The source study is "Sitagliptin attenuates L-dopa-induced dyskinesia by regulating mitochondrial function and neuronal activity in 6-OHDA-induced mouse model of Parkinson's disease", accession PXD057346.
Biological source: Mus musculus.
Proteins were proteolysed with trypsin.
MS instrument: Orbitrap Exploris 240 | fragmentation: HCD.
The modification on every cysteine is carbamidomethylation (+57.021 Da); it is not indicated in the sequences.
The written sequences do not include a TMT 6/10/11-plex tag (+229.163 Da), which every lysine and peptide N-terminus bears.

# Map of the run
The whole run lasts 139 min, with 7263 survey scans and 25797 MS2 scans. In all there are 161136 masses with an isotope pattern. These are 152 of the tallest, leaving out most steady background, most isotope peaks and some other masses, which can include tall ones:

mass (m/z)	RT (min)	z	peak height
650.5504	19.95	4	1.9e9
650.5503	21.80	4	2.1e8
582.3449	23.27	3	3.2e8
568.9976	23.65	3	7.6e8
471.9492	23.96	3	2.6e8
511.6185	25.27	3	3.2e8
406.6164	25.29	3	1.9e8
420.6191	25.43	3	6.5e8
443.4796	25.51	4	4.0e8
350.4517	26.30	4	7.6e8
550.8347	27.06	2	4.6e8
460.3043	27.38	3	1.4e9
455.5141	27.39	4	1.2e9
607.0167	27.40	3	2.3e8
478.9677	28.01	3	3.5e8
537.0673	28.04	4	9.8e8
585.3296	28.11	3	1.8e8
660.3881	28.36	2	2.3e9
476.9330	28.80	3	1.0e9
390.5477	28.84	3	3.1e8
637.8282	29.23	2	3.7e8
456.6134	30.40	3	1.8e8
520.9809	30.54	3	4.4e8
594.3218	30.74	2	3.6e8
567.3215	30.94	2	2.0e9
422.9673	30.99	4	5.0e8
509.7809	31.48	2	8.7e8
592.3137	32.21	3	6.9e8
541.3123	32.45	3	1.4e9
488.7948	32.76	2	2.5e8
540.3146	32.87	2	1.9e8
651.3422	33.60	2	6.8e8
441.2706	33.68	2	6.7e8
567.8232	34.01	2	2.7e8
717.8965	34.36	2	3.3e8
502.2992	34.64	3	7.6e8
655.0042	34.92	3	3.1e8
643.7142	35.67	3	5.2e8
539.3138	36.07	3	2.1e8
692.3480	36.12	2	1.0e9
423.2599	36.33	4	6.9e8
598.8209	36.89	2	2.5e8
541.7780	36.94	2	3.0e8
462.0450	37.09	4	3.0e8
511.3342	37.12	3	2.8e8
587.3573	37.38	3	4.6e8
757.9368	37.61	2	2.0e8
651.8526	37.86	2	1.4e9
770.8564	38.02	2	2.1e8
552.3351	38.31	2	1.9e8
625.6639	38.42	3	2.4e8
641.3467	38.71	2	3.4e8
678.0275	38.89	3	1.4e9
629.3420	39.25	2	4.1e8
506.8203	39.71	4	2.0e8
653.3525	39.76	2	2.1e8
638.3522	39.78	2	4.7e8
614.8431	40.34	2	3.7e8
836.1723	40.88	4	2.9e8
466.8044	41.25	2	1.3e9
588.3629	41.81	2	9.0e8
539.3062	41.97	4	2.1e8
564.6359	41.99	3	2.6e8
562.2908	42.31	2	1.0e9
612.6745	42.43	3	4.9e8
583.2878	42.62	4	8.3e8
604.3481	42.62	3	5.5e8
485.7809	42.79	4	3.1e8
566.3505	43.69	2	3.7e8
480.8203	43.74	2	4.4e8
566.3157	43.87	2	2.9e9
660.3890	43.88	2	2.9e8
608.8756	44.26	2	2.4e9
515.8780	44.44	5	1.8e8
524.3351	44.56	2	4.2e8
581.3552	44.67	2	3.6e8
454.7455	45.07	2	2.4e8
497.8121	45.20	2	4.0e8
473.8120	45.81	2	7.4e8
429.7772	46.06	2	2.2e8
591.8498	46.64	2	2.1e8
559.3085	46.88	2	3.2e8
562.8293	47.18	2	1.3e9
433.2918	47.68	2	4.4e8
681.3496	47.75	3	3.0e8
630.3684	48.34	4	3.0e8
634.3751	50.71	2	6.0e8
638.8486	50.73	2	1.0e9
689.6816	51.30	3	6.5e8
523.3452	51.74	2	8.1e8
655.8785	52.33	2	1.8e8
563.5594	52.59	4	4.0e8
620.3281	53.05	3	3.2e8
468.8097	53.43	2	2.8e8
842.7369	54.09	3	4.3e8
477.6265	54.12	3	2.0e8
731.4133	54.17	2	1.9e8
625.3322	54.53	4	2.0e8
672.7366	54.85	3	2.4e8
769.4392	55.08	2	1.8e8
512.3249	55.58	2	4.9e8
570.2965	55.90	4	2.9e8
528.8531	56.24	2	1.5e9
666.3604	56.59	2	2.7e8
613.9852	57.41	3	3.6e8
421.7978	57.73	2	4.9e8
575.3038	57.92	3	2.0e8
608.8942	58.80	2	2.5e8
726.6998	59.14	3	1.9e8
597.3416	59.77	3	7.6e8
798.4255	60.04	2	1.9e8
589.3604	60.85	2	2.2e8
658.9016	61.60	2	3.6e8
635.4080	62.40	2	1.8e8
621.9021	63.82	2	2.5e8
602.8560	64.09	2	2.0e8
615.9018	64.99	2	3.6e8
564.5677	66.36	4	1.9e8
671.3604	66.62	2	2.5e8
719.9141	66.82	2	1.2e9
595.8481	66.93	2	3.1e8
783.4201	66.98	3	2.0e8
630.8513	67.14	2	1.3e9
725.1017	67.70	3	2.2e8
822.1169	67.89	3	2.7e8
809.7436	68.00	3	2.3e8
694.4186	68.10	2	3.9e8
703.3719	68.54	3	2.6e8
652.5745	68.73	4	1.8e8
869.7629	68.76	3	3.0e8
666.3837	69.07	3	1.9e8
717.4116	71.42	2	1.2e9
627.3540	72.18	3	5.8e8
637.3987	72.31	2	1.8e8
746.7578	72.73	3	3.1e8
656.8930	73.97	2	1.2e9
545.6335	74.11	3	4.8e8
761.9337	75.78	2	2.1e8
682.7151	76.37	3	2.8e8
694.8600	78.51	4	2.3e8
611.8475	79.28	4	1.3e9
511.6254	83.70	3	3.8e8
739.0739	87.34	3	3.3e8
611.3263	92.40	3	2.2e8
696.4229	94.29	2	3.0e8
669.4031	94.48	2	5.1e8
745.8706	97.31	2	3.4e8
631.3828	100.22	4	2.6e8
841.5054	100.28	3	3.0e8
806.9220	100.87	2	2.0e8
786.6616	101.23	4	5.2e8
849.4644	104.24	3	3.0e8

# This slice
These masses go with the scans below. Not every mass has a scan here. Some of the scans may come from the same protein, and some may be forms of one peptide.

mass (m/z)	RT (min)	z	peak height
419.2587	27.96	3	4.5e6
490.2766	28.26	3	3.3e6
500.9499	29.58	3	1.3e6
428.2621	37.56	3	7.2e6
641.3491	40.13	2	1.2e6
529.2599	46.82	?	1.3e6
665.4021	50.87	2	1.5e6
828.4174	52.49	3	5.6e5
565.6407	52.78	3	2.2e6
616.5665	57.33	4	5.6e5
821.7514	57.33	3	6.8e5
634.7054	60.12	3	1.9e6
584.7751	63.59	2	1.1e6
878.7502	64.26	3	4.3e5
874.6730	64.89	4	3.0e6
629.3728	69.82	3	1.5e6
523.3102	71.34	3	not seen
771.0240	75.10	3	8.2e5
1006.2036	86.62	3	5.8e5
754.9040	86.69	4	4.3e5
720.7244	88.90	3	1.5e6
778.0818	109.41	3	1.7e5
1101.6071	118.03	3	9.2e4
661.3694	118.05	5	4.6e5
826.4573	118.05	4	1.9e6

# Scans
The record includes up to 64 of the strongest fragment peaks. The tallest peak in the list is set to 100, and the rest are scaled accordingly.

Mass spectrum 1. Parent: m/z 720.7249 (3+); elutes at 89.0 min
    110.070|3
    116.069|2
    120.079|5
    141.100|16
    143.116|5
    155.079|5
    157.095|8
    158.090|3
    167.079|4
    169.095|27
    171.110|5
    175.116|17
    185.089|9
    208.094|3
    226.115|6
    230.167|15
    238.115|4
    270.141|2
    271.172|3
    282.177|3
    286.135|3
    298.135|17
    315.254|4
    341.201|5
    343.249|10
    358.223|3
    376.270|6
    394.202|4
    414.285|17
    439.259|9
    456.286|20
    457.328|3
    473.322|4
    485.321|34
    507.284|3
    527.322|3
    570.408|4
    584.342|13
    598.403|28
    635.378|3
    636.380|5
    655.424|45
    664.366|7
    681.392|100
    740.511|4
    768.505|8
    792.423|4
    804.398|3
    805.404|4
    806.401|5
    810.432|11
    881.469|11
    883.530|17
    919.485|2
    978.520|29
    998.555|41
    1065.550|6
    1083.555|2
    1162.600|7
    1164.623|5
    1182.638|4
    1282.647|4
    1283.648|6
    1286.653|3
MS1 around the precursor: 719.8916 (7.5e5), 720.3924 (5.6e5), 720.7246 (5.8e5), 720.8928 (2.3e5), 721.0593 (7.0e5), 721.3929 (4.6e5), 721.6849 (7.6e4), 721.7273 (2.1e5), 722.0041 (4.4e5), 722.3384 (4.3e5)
Leading candidate: LAALGLDDPSPAEPGAPALR [secure]
From: RNA-binding E3 ubiquitin-protein ligase MEX3C (Mex3c, Q05A36)
Peak assignments: 175.12 = y1, 456.29 = y4, 527.32 = y5, 584.34 = y6, 681.39 = y7, 341.20 = y7++, 810.43 = y8, 881.47 = y9, 978.52 = y10, 1065.55 = y11, 1162.60 = y12, 343.25 = b1, 414.29 = b2, 485.32 = b3, 598.40 = b4, 655.42 = b5, 768.51 = b6, 883.53 = b7, 998.56 = b8, 1182.64 = b10, 158.09 = y1-NH3, 271.17 = y2-NH3, 439.26 = y4-NH3, 664.37 = y7-NH3, 792.42 = y8-H2O, 1164.62 = b10-H2O, 315.25 = a1, 457.33 = a3, 570.41 = a4, 740.51 = a6, 141.10 = int. PA-CO, 143.12 = int. LG-CO, 155.08 = int. PG, 157.10 = int. PS-CO, 167.08 = int. PS-H2O, 169.10 = int. PA, 171.11 = int. LG, 185.09 = int. PS, 226.12 = int. PGA, 282.18 = int. PAL, 286.14 = int. GLD, 298.14 = int. PAE, 394.20 = int. PGAPA, 507.28 = int. PGAPAL, 230.17 = intact tag

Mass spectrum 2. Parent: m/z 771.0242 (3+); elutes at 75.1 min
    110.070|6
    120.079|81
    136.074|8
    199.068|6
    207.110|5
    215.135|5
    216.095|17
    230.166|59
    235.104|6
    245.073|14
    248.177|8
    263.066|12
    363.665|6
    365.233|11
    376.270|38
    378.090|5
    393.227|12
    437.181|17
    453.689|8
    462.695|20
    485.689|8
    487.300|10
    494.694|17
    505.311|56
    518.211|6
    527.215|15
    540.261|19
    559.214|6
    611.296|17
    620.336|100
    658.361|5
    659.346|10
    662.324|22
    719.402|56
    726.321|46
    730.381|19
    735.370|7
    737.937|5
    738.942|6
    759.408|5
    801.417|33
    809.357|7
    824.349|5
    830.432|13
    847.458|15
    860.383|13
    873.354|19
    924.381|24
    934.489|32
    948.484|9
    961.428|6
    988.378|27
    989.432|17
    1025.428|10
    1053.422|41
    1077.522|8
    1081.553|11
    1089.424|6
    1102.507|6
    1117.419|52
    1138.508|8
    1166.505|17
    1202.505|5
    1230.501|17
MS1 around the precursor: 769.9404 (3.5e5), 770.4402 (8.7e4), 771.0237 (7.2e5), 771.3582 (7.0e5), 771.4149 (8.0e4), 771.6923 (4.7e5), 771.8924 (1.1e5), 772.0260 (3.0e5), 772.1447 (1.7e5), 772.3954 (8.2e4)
Leading candidate: YM[+15.9949]ADM[+15.9949]DELFSQVDEK [secure]
From: E3 ubiquitin-protein ligase CHIP (Stub1, Q9WUD1)
Peak assignments: 376.27 = y1, 505.31 = y2, 620.34 = y3, 719.40 = y4, 847.46 = y5, 934.49 = y6, 1081.55 = y7, 393.23 = b1, 540.26 = b2, 611.30 = b3, 726.32 = b4, 873.35 = b5, 988.38 = b6, 1117.42 = b7, 1230.50 = b8, 487.30 = y2-H2O, 830.43 = y5-NH3, 662.32 = b4-CH4SO, 809.36 = b5-CH4SO, 924.38 = b6-CH4SO, 1053.42 = b7-CH4SO, 1166.51 = b8-CH4SO, 365.23 = a1, 1089.42 = a7, 1202.51 = a8, 207.11 = int. FS-CO, 216.10 = int. SQ, 235.10 = int. FS, 245.07 = int. DE, 263.07 = int. DM[+15.9949], 378.09 = int. DM[+15.9949]D, 120.08 = F immonium, 136.07 = Y immonium, 230.17 = intact tag

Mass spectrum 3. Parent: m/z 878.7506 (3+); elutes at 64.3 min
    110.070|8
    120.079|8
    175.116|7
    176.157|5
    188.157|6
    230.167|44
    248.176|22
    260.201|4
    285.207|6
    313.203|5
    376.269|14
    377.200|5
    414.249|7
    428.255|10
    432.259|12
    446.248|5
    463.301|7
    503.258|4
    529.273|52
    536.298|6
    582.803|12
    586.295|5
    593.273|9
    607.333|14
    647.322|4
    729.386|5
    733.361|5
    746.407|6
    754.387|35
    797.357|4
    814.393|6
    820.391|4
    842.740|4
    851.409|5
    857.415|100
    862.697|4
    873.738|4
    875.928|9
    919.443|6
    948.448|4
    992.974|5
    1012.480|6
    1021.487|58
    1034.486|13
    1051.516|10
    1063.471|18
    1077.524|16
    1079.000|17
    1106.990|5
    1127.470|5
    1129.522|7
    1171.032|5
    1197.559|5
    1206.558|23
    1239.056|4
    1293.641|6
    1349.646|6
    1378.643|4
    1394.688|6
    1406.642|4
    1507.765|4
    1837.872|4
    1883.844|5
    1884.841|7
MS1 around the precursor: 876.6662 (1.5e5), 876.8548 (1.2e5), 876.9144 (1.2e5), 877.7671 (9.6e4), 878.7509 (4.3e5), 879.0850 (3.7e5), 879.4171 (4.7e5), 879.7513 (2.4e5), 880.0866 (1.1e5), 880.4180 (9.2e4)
Leading candidate: M[+15.9949]TN[+0.9840]GFSGADLTEICQRACK [secure]
From: Transitional endoplasmic reticulum ATPase (Vcp, Q01853)
Peak assignments: 376.27 = y1, 536.30 = y2, 607.33 = y3, 446.25 = y5++, 1051.52 = y6, 582.80 = y7++, 1293.64 = y8, 647.32 = y8++, 1394.69 = y9, 1507.77 = y10, 754.39 = y10++, 875.93 = y13++, 1837.87 = y14, 919.44 = y14++, 992.97 = y15++, 1021.49 = y16++, 1079.00 = y17++, 1129.52 = y18++, 377.20 = b1, 593.27 = b3, 797.36 = b5, 1127.47 = b9, 746.41 = y4-NH3, 1034.49 = y6-NH3, 1012.48 = y16-H2O++, 414.25 = b2-CH4SO, 529.27 = b3-CH4SO, 586.30 = b4-CH4SO, 733.36 = b5-CH4SO, 820.39 = b6-CH4SO, 948.45 = b8-CH4SO, 1063.47 = b9-CH4SO, 1406.64 = b12-CH4SO, 857.42 = precursor-CH4SO+++, 120.08 = F immonium, 230.17 = intact tag

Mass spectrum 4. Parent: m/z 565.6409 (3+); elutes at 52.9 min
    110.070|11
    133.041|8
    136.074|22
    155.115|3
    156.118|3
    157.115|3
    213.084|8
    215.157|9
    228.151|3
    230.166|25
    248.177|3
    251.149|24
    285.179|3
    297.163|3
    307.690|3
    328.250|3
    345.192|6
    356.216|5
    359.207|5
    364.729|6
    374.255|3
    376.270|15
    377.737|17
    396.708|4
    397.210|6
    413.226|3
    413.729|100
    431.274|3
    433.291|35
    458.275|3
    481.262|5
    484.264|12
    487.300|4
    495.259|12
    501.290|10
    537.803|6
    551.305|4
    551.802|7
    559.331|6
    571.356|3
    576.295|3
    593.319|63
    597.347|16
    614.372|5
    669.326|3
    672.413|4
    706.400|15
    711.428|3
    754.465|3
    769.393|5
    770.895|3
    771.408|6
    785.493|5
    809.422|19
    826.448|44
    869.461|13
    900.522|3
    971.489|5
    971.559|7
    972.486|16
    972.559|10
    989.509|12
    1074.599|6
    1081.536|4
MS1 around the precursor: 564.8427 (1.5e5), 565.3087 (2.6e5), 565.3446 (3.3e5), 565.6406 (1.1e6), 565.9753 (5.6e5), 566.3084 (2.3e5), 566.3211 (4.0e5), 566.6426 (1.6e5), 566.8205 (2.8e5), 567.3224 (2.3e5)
Leading candidate: RDIPDYLCGK [secure]
From: E3 ubiquitin-protein ligase CHIP (Stub1, Q9WUD1)
Peak assignments: 376.27 = y1, 433.29 = y2, 593.32 = y3, 297.16 = y3++, 706.40 = y4, 869.46 = y5, 1081.54 = y7, 501.29 = b2, 251.15 = b2++, 614.37 = b3, 307.69 = b3++, 711.43 = b4, 356.22 = b4++, 826.45 = b5, 413.73 = b5++, 989.51 = b6, 495.26 = b6++, 551.80 = b7++, 576.30 = y3-NH3, 345.19 = y4-NH3++, 484.26 = b2-NH3, 597.35 = b3-NH3, 809.42 = b5-NH3, 972.49 = b6-NH3, 213.08 = int. PD, 133.04 = C(cam) immonium, 136.07 = Y immonium, 230.17 = intact tag

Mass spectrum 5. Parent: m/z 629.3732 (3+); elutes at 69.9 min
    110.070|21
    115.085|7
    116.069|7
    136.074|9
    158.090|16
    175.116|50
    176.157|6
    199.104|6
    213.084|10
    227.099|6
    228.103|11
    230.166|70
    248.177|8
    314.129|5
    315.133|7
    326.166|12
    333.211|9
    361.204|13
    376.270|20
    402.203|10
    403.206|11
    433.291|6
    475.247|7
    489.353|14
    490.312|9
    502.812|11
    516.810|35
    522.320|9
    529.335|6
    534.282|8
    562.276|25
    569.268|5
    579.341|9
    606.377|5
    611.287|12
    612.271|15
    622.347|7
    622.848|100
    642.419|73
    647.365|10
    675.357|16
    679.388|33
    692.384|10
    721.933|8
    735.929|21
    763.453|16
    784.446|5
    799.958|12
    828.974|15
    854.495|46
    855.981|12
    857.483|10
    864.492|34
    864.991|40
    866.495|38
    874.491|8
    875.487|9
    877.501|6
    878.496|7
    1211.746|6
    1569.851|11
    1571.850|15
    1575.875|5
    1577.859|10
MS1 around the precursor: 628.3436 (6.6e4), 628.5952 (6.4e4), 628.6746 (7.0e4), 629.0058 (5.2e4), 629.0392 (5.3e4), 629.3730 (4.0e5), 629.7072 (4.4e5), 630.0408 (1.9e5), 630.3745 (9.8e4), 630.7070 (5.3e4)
Leading candidate: MNSIKPDLIQLR [secure]
From: Phosphatidylinositol 3-kinase regulatory subunit alpha (Pik3r1, P26450) (or a close relative)
Peak assignments: 175.12 = y1, 529.34 = y4, 642.42 = y5, 854.50 = y7, 1211.75 = y8, 606.38 = y8++, 763.45 = y11++, 361.20 = b1, 475.25 = b2, 562.28 = b3, 675.36 = b4, 516.81 = b5++, 622.85 = b7++, 679.39 = b8++, 735.93 = b9++, 799.96 = b10++, 158.09 = y1-NH3, 333.21 = a1, 534.28 = a3, 647.37 = a4, 213.08 = int. PD, 326.17 = int. PDL, 230.17 = intact tag

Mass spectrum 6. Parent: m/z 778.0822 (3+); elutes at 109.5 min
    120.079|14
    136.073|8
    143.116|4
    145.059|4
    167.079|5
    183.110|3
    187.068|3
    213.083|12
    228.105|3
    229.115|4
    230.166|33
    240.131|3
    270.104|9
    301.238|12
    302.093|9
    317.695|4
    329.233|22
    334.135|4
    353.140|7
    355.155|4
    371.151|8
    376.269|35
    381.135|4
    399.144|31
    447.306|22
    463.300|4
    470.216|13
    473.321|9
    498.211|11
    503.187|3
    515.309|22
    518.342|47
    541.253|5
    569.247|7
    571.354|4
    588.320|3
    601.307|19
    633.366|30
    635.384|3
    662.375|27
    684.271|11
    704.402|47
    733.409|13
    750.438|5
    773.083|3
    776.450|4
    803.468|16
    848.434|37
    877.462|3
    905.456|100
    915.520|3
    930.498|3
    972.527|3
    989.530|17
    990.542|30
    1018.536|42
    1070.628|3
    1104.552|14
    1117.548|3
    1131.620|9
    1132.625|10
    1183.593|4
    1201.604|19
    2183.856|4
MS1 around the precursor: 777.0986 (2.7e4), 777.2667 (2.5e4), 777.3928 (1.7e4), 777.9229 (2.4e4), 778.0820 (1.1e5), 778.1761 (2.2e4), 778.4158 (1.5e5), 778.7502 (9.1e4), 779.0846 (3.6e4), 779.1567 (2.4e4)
Leading candidate: VWFADGILPN[+0.9840]GEVADAAK [probable]
From: Zinc finger FYVE domain-containing protein (Zfyve9, A2A8R0)
Peak assignments: 376.27 = y1, 447.31 = y2, 518.34 = y3, 633.37 = y4, 704.40 = y5, 803.47 = y6, 989.53 = y8, 1104.55 = y9, 1201.60 = y10, 601.31 = y10++, 329.23 = b1, 515.31 = b2, 662.38 = b3, 733.41 = b4, 848.43 = b5, 905.46 = b6, 1018.54 = b7, 1131.62 = b8, 1183.59 = y10-H2O, 301.24 = a1, 877.46 = a6, 990.54 = a7, 187.07 = int. AD, 213.08 = int. PN[+0.9840], 229.12 = int. EV, 270.10 = int. PN[+0.9840]G, 302.09 = int. N[+0.9840]GE, 334.14 = int. FAD, 399.14 = int. PN[+0.9840]GE, 498.21 = int. PN[+0.9840]GEV, 569.25 = int. PN[+0.9840]GEVA, 120.08 = F immonium, 230.17 = intact tag, 1132.63 = b8 M+1

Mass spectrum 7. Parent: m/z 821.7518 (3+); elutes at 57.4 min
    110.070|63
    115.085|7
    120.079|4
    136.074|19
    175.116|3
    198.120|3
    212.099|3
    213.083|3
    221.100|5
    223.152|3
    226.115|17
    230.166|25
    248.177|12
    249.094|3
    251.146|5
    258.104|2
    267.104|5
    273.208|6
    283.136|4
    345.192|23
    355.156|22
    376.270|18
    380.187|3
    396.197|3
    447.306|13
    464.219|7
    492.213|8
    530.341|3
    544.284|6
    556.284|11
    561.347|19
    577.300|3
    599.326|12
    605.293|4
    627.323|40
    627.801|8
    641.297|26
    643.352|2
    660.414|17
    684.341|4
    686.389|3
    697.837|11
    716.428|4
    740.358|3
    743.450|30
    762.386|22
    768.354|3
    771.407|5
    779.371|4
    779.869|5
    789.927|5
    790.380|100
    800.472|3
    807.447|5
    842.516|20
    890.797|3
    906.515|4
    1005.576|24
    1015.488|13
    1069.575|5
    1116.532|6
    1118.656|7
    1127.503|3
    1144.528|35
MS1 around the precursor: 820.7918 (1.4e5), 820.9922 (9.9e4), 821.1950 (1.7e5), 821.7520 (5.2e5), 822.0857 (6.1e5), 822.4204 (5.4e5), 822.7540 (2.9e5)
Leading candidate: DPNAYPQEHLYVM[+15.9949]VNAK [secure]
From: Methylosome subunit pICln (Clns1a, Q61189)
Peak assignments: 376.27 = y1, 447.31 = y2, 561.35 = y3, 660.41 = y4, 807.45 = y5, 906.52 = y6, 1069.58 = y7, 345.19 = b1, 556.28 = b3, 627.32 = b4, 790.38 = b5, 1015.49 = b7, 1144.53 = b8, 641.30 = b9++, 697.84 = b10++, 779.37 = b11++, 743.45 = y5-CH4SO, 842.52 = y6-CH4SO, 1005.58 = y7-CH4SO, 1118.66 = y8-CH4SO, 1127.50 = b8-NH3, 599.33 = a4, 762.39 = a5, 1116.53 = a8, 198.12 = int. PQ-CO, 212.10 = int. PN, 223.15 = int. HL-CO, 226.12 = int. PQ, 249.09 = int. EH-H2O, 251.15 = int. HL, 258.10 = int. QE, 267.10 = int. EH, 283.14 = int. PNA, 355.16 = int. PQE, 380.19 = int. EHL, 492.21 = int. PQEH, 605.29 = int. PQEHL, 768.35 = int. PQEHLY, 110.07 = H immonium, 136.07 = Y immonium, 230.17 = intact tag, 779.87 = b11++ M+1

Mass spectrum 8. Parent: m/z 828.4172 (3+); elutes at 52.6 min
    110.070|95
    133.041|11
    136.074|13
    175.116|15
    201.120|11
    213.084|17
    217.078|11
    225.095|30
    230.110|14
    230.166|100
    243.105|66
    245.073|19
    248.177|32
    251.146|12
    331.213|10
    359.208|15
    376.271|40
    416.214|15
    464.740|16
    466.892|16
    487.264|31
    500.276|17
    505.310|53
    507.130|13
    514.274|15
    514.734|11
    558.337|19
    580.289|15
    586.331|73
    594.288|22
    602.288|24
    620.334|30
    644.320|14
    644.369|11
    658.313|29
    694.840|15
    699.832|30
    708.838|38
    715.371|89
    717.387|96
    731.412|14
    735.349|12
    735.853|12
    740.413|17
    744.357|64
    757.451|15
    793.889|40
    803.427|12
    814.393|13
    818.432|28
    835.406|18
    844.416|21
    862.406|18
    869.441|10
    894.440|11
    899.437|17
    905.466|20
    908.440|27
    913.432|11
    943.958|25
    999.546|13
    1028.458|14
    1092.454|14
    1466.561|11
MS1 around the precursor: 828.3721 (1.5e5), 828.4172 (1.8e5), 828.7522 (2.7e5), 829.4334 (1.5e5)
Leading candidate: RTPSCPVCQTAVTQAIQIHS [secure]
From: RNA-binding E3 ubiquitin-protein ligase MEX3C (Mex3c, Q05A36)
Peak assignments: 243.11 = y2, 416.21 = b5++, 464.74 = b6++, 514.27 = b7++, 594.29 = b8++, 658.31 = b9++, 708.84 = b10++, 744.36 = b11++, 793.89 = b12++, 844.42 = b13++, 908.44 = b14++, 943.96 = b15++, 225.10 = y2-H2O, 814.39 = b5-NH3, 699.83 = b10-H2O++, 735.35 = b11-H2O++, 835.41 = b13-H2O++, 899.44 = b14-H2O++, 110.07 = H immonium, 133.04 = C(cam) immonium, 230.17 = intact tag, 735.85 = b11-H2O++ M+1

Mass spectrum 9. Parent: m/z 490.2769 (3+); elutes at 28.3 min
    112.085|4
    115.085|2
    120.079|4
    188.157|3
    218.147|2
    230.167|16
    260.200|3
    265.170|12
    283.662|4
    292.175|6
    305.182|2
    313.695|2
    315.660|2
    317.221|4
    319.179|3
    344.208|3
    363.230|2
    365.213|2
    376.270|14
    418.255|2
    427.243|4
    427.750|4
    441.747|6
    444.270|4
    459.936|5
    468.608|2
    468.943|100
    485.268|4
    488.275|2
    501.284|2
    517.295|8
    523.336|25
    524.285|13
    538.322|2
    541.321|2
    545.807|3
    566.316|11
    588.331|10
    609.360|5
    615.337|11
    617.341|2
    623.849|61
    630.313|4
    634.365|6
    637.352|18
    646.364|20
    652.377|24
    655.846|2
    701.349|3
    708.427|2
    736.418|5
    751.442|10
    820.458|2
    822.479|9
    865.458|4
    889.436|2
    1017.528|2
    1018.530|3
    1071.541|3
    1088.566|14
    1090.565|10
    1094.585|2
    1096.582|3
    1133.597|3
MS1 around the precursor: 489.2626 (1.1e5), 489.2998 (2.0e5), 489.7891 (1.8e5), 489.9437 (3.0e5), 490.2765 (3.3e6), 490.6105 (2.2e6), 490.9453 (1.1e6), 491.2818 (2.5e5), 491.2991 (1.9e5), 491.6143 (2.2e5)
Leading candidate: GGM[+15.9949]RAVEFK [secure]
From: Transitional endoplasmic reticulum ATPase (Vcp, Q01853)
Peak assignments: 376.27 = y1, 523.34 = y2, 652.38 = y3, 751.44 = y4, 822.48 = y5, 344.21 = b2, 634.37 = y3-H2O, 427.24 = b3-CH4SO, 630.31 = b4-NH3, 315.66 = b4-NH3++, 701.35 = b5-NH3, 468.94 = precursor-CH4SO+++, 112.09 = R-NH3 immonium, 120.08 = F immonium, 230.17 = intact tag

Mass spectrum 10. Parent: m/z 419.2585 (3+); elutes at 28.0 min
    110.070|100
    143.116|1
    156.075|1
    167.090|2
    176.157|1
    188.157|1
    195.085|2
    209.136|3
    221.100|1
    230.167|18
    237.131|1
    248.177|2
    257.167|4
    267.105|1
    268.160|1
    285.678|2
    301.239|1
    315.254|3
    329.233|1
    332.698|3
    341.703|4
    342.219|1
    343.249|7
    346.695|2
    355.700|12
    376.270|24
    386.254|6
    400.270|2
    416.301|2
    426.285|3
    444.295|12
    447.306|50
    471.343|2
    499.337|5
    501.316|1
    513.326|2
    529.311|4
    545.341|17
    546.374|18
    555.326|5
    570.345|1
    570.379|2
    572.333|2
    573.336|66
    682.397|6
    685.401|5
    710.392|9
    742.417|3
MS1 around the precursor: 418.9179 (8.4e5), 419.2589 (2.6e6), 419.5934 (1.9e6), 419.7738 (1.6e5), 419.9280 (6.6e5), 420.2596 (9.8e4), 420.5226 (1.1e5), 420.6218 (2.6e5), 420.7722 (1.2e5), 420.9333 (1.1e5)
Leading candidate: LTEHVAK [secure]
From: Zinc finger FYVE domain-containing protein (Zfyve9, A2A8R0)
Peak assignments: 376.27 = y1, 447.31 = y2, 546.37 = y3, 342.22 = y4++, 343.25 = b1, 444.30 = b2, 573.34 = b3, 710.39 = b4, 355.70 = b4++, 426.29 = b2-H2O, 555.33 = b3-H2O, 346.70 = b4-H2O++, 315.25 = a1, 416.30 = a2, 545.34 = a3, 682.40 = a4, 209.14 = int. HV-CO, 237.13 = int. HV, 267.11 = int. EH, 110.07 = H immonium, 230.17 = intact tag
Probably mixed in: VGIADGHK/3 at m/z 418.92, with 386.25 = b2, 499.34 = b3, 513.33 = y2, 570.35 = y3, 685.40 = b5, 742.42 = b6

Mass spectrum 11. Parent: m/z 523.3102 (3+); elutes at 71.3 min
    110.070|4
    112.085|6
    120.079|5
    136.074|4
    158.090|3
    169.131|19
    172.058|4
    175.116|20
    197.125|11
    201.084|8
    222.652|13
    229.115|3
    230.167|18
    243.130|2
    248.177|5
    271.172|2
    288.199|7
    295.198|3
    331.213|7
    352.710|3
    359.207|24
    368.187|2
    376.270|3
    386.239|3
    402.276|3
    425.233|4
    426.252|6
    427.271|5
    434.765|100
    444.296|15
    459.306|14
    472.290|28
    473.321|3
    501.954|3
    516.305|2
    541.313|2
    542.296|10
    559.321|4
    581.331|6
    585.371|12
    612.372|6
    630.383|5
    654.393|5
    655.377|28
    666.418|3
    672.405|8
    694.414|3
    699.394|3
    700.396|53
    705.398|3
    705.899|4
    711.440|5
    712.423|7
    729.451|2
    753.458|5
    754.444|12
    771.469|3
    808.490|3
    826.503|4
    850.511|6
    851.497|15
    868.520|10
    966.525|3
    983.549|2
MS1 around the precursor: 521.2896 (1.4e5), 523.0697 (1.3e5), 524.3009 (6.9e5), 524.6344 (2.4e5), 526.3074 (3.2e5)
Leading candidate: EIIDPVLDRIR [secure]
From: Tubulin alpha-4A chain (Tuba4a, P68368)
Peak assignments: 175.12 = y1, 288.20 = y2, 444.30 = y3, 222.65 = y3++, 559.32 = y4, 672.41 = y5, 771.47 = y6, 386.24 = y6++, 868.52 = y7, 434.77 = y7++, 983.55 = y8, 359.21 = b1, 472.29 = b2, 585.37 = b3, 700.40 = b4, 158.09 = y1-NH3, 271.17 = y2-NH3, 427.27 = y3-NH3, 541.31 = y4-H2O, 542.30 = y4-NH3, 654.39 = y5-H2O, 655.38 = y5-NH3, 753.46 = y6-H2O, 754.44 = y6-NH3, 850.51 = y7-H2O, 851.50 = y7-NH3, 426.25 = y7-NH3++, 966.53 = y8-NH3, 331.21 = a1, 169.13 = int. PV-CO, 197.13 = int. PV, 229.12 = int. ID, 425.23 = int. IDPV, 581.33 = int. PVLDR, 694.41 = int. PVLDRI, 112.09 = R-NH3 immonium, 230.17 = intact tag

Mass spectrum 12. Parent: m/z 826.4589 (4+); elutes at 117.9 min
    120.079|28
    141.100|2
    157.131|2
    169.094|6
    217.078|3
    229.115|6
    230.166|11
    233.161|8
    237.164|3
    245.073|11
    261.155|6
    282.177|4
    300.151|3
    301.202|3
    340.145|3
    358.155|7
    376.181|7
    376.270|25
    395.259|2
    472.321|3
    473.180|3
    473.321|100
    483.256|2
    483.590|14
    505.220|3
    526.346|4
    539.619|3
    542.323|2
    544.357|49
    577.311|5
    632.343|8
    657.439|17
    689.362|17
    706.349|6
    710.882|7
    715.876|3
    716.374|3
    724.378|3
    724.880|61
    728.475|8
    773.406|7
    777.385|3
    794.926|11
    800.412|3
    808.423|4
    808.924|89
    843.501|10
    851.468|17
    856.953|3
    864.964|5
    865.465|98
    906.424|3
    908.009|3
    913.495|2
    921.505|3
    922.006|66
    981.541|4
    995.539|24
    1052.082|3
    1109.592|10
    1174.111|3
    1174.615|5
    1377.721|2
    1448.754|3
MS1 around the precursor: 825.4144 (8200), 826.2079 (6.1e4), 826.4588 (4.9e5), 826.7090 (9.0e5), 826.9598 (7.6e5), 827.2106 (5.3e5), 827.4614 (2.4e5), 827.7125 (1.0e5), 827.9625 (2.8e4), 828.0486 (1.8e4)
Leading candidate: AFEEAEKNAPAIIFIDELDAIAPK [secure]
From: Transitional endoplasmic reticulum ATPase (Vcp, Q01853)
Peak assignments: 376.27 = y1, 473.32 = y2, 237.16 = y2++, 544.36 = y3, 657.44 = y4, 728.48 = y5, 843.50 = y6, 301.20 = b1, 577.31 = b3, 706.35 = b4, 777.39 = b5, 906.42 = b6, 632.34 = b7++, 1377.72 = b8, 689.36 = b8++, 1448.75 = b9, 724.88 = b9++, 773.41 = b10++, 808.92 = b11++, 865.47 = b12++, 922.01 = b13++, 995.54 = b14++, 1052.08 = b15++, 1109.59 = b16++, 1174.11 = b17++, 526.35 = y3-H2O, 715.88 = b9-H2O++, 716.37 = b9-NH3++, 800.41 = b11-NH3++, 856.95 = b12-NH3++, 913.50 = b13-NH3++, 141.10 = int. AP-CO, 169.09 = int. AP, 217.08 = int. DE-CO, 229.12 = int. ID, 233.16 = int. IF-CO, 245.07 = int. DE, 261.16 = int. IF, 282.18 = int. PAI, 300.15 = int. LDA, 340.15 = int. IDE-H2O, 358.16 = int. IDE, 376.18 = int. FID, 395.26 = int. PAII, 473.18 = int. DELD, 505.22 = int. FIDE, 542.32 = int. PAIIF, 120.08 = F immonium, 230.17 = intact tag, 1174.62 = b17++ M+1

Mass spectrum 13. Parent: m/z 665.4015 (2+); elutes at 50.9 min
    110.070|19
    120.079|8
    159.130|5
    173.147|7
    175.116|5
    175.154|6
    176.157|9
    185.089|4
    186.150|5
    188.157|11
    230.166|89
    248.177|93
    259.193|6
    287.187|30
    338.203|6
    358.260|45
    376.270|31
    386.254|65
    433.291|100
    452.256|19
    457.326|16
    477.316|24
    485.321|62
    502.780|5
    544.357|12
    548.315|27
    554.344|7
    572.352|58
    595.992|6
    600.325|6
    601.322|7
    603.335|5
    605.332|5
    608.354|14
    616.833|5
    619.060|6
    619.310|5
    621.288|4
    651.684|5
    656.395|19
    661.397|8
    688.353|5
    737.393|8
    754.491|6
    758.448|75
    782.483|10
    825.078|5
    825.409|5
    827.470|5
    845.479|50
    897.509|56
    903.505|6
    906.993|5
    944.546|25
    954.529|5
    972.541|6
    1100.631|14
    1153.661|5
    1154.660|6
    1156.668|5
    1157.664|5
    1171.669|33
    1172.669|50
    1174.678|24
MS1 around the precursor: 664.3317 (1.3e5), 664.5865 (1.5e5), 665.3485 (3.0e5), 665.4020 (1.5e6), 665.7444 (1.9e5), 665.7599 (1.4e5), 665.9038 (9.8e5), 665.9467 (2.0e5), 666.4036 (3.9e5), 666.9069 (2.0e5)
Leading candidate: GVVSPIDGK [secure]
From: Zinc finger FYVE domain-containing protein (Zfyve9, A2A8R0)
Peak assignments: 376.27 = y1, 433.29 = y2, 548.32 = y3, 661.40 = y4, 758.45 = y5, 845.48 = y6, 944.55 = y7, 287.19 = b1, 386.25 = b2, 485.32 = b3, 572.35 = b4, 782.48 = b6, 897.51 = b7, 954.53 = b8, 827.47 = y6-H2O, 554.34 = b4-H2O, 259.19 = a1, 358.26 = a2, 457.33 = a3, 544.36 = a4, 754.49 = a6, 656.40 = precursor-H2O++, 185.09 = int. SP, 230.17 = intact tag

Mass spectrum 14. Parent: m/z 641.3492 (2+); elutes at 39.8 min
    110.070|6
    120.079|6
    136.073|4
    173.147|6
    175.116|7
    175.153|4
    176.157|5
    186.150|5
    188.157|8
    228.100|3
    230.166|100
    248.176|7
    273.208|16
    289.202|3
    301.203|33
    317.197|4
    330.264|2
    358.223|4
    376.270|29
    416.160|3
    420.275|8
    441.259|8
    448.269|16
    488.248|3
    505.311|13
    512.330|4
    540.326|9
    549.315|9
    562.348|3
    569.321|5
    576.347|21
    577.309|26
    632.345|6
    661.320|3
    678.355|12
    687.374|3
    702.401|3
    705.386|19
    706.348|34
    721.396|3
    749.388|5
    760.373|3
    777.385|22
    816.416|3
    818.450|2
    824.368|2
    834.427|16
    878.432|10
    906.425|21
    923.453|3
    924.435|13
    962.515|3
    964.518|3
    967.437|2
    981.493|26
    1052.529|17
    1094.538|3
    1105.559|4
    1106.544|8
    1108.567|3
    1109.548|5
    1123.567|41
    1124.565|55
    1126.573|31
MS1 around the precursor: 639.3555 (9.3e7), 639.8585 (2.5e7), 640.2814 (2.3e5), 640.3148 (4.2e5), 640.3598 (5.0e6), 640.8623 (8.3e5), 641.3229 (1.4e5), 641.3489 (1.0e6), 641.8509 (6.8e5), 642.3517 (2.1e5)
Compared with scan 12, the neutral mass is about 2021.12 Da lighter. Recurring here: that scan's b1, b3, b4, b5, b6 and y1.
Leading candidate: AFEEAEK [secure]
From: Transitional endoplasmic reticulum ATPase (Vcp, Q01853)
Peak assignments: 376.27 = y1, 505.31 = y2, 576.35 = y3, 705.39 = y4, 834.43 = y5, 981.49 = y6, 301.20 = b1, 448.27 = b2, 577.31 = b3, 706.35 = b4, 777.39 = b5, 906.43 = b6, 687.37 = y4-H2O, 816.42 = y5-H2O, 273.21 = a1, 420.28 = a2, 549.32 = a3, 678.36 = a4, 749.39 = a5, 878.43 = a6, 632.35 = precursor-H2O++, 120.08 = F immonium, 230.17 = intact tag

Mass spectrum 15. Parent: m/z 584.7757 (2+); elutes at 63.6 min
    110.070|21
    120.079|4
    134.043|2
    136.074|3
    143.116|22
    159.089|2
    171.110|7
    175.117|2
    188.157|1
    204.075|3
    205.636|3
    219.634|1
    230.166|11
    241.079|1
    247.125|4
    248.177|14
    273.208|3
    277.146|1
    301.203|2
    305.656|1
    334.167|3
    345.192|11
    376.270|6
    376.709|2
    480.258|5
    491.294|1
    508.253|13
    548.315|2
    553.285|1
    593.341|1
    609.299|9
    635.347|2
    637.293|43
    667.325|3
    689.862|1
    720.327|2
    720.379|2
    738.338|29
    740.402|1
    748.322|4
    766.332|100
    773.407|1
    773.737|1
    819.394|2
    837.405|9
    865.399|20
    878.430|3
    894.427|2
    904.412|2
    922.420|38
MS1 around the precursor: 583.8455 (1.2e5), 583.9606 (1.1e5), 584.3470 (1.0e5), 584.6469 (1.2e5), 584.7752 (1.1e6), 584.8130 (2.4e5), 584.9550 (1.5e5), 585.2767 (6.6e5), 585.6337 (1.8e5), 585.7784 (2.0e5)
Leading candidate: DYEEVGID [secure]
From: Tubulin alpha-4A chain (Tuba4a, P68368)
Peak assignments: 134.04 = y1, 247.13 = y2, 345.19 = b1, 508.25 = b2, 637.29 = b3, 766.33 = b4, 865.40 = b5, 922.42 = b6, 748.32 = b4-H2O, 904.41 = b6-H2O, 480.26 = a2, 609.30 = a3, 738.34 = a4, 837.41 = a5, 894.43 = a6, 143.12 = int. GI-CO, 171.11 = int. GI, 136.07 = Y immonium, 230.17 = intact tag

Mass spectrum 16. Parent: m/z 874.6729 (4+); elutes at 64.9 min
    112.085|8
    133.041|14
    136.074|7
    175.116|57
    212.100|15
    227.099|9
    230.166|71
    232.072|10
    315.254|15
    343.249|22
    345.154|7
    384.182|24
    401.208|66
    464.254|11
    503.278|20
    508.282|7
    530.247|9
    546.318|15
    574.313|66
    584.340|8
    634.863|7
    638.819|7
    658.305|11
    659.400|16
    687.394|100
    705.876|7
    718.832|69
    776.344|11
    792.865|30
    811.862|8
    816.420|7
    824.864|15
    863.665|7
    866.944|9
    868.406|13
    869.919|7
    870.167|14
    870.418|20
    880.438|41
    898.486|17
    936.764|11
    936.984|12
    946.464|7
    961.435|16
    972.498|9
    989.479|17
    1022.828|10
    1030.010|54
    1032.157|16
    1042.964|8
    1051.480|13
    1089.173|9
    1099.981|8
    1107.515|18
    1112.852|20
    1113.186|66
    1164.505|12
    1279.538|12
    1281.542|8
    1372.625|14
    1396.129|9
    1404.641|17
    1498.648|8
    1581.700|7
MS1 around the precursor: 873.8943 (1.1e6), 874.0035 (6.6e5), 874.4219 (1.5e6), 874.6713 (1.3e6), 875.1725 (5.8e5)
Leading candidate: unknown

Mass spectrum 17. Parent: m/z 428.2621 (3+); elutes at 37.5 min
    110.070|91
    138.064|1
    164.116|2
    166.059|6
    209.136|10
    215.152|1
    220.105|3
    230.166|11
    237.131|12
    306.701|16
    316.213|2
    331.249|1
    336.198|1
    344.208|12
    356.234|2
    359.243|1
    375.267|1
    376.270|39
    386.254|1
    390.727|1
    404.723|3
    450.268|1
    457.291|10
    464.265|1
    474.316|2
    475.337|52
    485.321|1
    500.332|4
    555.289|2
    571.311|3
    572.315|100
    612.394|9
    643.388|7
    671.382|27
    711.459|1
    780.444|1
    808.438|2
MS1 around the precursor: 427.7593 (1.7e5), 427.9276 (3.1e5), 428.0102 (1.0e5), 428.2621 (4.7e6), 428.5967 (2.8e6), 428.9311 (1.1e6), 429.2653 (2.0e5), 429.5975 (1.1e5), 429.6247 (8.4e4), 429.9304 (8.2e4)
Leading candidate: NIDVHVK [secure]
From: Leukocyte elastase inhibitor B (Serpinb1b, Q8VHP7)
Peak assignments: 376.27 = y1, 475.34 = y2, 612.39 = y3, 306.70 = y3++, 711.46 = y4, 356.23 = y4++, 344.21 = b1, 457.29 = b2, 572.32 = b3, 671.38 = b4, 808.44 = b5, 404.72 = b5++, 359.24 = y1-NH3, 555.29 = b3-NH3, 316.21 = a1, 643.39 = a4, 780.44 = a5, 209.14 = int. VH-CO, 237.13 = int. VH, 336.20 = int. VHV, 110.07 = H immonium, 230.17 = intact tag

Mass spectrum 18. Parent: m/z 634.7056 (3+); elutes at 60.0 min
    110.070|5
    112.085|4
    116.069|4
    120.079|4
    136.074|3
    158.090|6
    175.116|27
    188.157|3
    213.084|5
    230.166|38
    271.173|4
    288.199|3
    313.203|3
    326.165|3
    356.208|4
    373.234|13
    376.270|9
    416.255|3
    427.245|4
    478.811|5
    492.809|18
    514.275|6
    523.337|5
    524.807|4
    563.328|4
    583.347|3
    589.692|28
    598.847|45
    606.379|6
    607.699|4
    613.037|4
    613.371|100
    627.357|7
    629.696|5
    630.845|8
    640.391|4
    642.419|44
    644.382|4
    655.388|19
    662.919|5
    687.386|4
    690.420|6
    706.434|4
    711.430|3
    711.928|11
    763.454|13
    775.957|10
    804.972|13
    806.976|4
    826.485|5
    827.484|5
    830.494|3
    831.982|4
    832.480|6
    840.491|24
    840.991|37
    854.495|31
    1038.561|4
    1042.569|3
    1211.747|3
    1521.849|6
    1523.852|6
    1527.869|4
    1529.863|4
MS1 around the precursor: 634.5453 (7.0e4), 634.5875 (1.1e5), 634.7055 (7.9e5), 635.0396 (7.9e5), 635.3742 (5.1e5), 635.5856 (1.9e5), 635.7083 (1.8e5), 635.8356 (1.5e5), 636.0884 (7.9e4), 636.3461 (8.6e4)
Against scan 5, the neutral mass is about 16.00 Da heavier. Recurring here: scan 5's y1, y5, y7, y8, y8++ and y11++. Shifted by that mass, divided by the ion's charge: scan 5's b5++ to 524.81, b7++ to 630.85, b8++ to 687.39.
Leading candidate: M[+15.9949]NSIKPDLIQLR [secure]
From: Phosphatidylinositol 3-kinase regulatory subunit alpha (Pik3r1, P26450) (or a close relative)
Peak assignments: 175.12 = y1, 288.20 = y2, 416.26 = y3, 642.42 = y5, 854.50 = y7, 1211.75 = y8, 606.38 = y8++, 662.92 = y9++, 706.43 = y10++, 763.45 = y11++, 524.81 = b5++, 630.85 = b7++, 687.39 = b8++, 158.09 = y1-NH3, 271.17 = y2-NH3, 313.20 = y5-NH3++, 427.25 = b2-CH4SO, 514.28 = b3-CH4SO, 627.36 = b4-CH4SO, 613.37 = precursor-CH4SO+++, 326.17 = int. PDL, 112.09 = R-NH3 immonium, 230.17 = intact tag

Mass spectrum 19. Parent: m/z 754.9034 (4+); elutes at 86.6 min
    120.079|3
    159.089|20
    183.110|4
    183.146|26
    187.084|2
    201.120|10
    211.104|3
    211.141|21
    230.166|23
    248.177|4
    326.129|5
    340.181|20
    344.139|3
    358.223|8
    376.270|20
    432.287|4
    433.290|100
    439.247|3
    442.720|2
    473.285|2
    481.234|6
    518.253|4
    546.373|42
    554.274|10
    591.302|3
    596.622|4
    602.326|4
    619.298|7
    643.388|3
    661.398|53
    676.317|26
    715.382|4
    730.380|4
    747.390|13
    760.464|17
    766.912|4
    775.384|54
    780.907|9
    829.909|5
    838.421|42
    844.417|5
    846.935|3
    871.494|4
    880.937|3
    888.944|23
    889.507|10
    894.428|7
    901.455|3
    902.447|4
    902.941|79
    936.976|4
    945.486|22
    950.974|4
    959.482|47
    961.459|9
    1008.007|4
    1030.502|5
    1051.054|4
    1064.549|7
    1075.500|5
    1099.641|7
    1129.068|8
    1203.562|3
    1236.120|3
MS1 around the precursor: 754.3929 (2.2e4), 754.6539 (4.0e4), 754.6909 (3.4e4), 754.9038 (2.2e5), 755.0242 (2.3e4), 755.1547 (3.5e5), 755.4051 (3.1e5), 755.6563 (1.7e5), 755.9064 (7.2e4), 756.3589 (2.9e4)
Leading candidate: QCTGVWNQKDELPIEVDLGK [secure]
From: E3 ubiquitin-protein ligase RMND5A (Rmnd5a, Q80YQ8)
Peak assignments: 376.27 = y1, 433.29 = y2, 546.37 = y3, 661.40 = y4, 760.46 = y5, 889.51 = y6, 1099.64 = y8, 358.22 = b1, 518.25 = b2, 619.30 = b3, 676.32 = b4, 775.38 = b5, 961.46 = b6, 1075.50 = b7, 1203.56 = b8, 780.91 = b9++, 838.42 = b10++, 902.94 = b11++, 959.48 = b12++, 1008.01 = b13++, 1064.55 = b14++, 1129.07 = b15++, 1236.12 = b17++, 643.39 = y4-H2O, 871.49 = y6-H2O, 829.91 = b10-NH3++, 894.43 = b11-NH3++, 950.97 = b12-NH3++, 591.30 = a3, 747.39 = a5, 183.15 = int. LP-CO, 211.14 = int. LP, 326.13 = int. EVD-H2O, 340.18 = int. ELP, 344.14 = int. EVD, 439.25 = int. PIEV, 473.29 = int. KD, 554.27 = int. PIEVD, 602.33 = int. KDE, 715.38 = int. NQKD, 730.38 = int. QKDE, 159.09 = W immonium, 230.17 = intact tag

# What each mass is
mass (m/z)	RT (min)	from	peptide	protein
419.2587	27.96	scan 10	LTEHVAK	Zfyve9
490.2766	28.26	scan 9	GGM[+15.9949]RAVEFK	Vcp
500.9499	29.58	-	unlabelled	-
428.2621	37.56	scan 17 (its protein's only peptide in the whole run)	NIDVHVK	Serpinb1b (rests on one peptide)
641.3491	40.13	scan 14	AFEEAEK	Vcp
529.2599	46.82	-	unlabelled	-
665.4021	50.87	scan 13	GVVSPIDGK	Zfyve9
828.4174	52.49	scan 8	RTPSCPVCQTAVTQAIQIHS	Mex3c
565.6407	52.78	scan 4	RDIPDYLCGK	Stub1
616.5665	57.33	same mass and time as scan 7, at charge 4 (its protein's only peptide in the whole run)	DPNAYPQEHLYVM[+15.9949]VNAK	Clns1a (rests on one peptide)
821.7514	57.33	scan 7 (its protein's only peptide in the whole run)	DPNAYPQEHLYVM[+15.9949]VNAK	Clns1a (rests on one peptide)
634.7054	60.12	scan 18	M[+15.9949]NSIKPDLIQLR	Pik3r1 (or a close relative)
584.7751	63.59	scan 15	DYEEVGID	Tuba4a
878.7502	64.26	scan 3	M[+15.9949]TN[+0.9840]GFSGADLTEICQRACK	Vcp
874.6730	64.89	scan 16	unlabelled	-
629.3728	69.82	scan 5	MNSIKPDLIQLR	Pik3r1 (or a close relative)
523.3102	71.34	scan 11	EIIDPVLDRIR	Tuba4a
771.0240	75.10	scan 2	YM[+15.9949]ADM[+15.9949]DELFSQVDEK	Stub1
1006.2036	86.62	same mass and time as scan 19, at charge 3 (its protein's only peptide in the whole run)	QCTGVWNQKDELPIEVDLGK	Rmnd5a (rests on one peptide)
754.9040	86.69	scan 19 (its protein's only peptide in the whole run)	QCTGVWNQKDELPIEVDLGK	Rmnd5a (rests on one peptide)
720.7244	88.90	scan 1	LAALGLDDPSPAEPGAPALR	Mex3c
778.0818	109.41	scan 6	VWFADGILPN[+0.9840]GEVADAAK	Zfyve9
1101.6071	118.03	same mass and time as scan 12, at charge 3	AFEEAEKNAPAIIFIDELDAIAPK	Vcp
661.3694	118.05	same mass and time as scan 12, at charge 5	AFEEAEKNAPAIIFIDELDAIAPK	Vcp
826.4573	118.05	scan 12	AFEEAEKNAPAIIFIDELDAIAPK	Vcp

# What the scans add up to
- Scans 1 and 8: 2 peptides of RNA-binding E3 ubiquitin-protein ligase MEX3C (Mex3c, Q05A36). These scans cover residues 48-67 and 633-652 of its 652 residues.
- Scans 2 and 4: 2 peptides of E3 ubiquitin-protein ligase CHIP (Stub1, Q9WUD1). These scans cover residues 208-222 and 226-235 of its 304 residues.
- Scans 3, 9, 12 and 14: 4 peptides of Transitional endoplasmic reticulum ATPase (Vcp, Q01853). These scans cover residues 156-164, 289-312 and 678-696 of its 806 residues.
- Scans 6, 10 and 13: 3 peptides of Zinc finger FYVE domain-containing protein (Zfyve9, A2A8R0). These scans cover residues 800-817, 1250-1258 and 1307-1313 of its 1397 residues.
- Scans 11 and 15: 2 peptides of Tubulin alpha-4A chain (Tuba4a, P68368). These scans cover residues 113-123 and 431-438 of its 448 residues.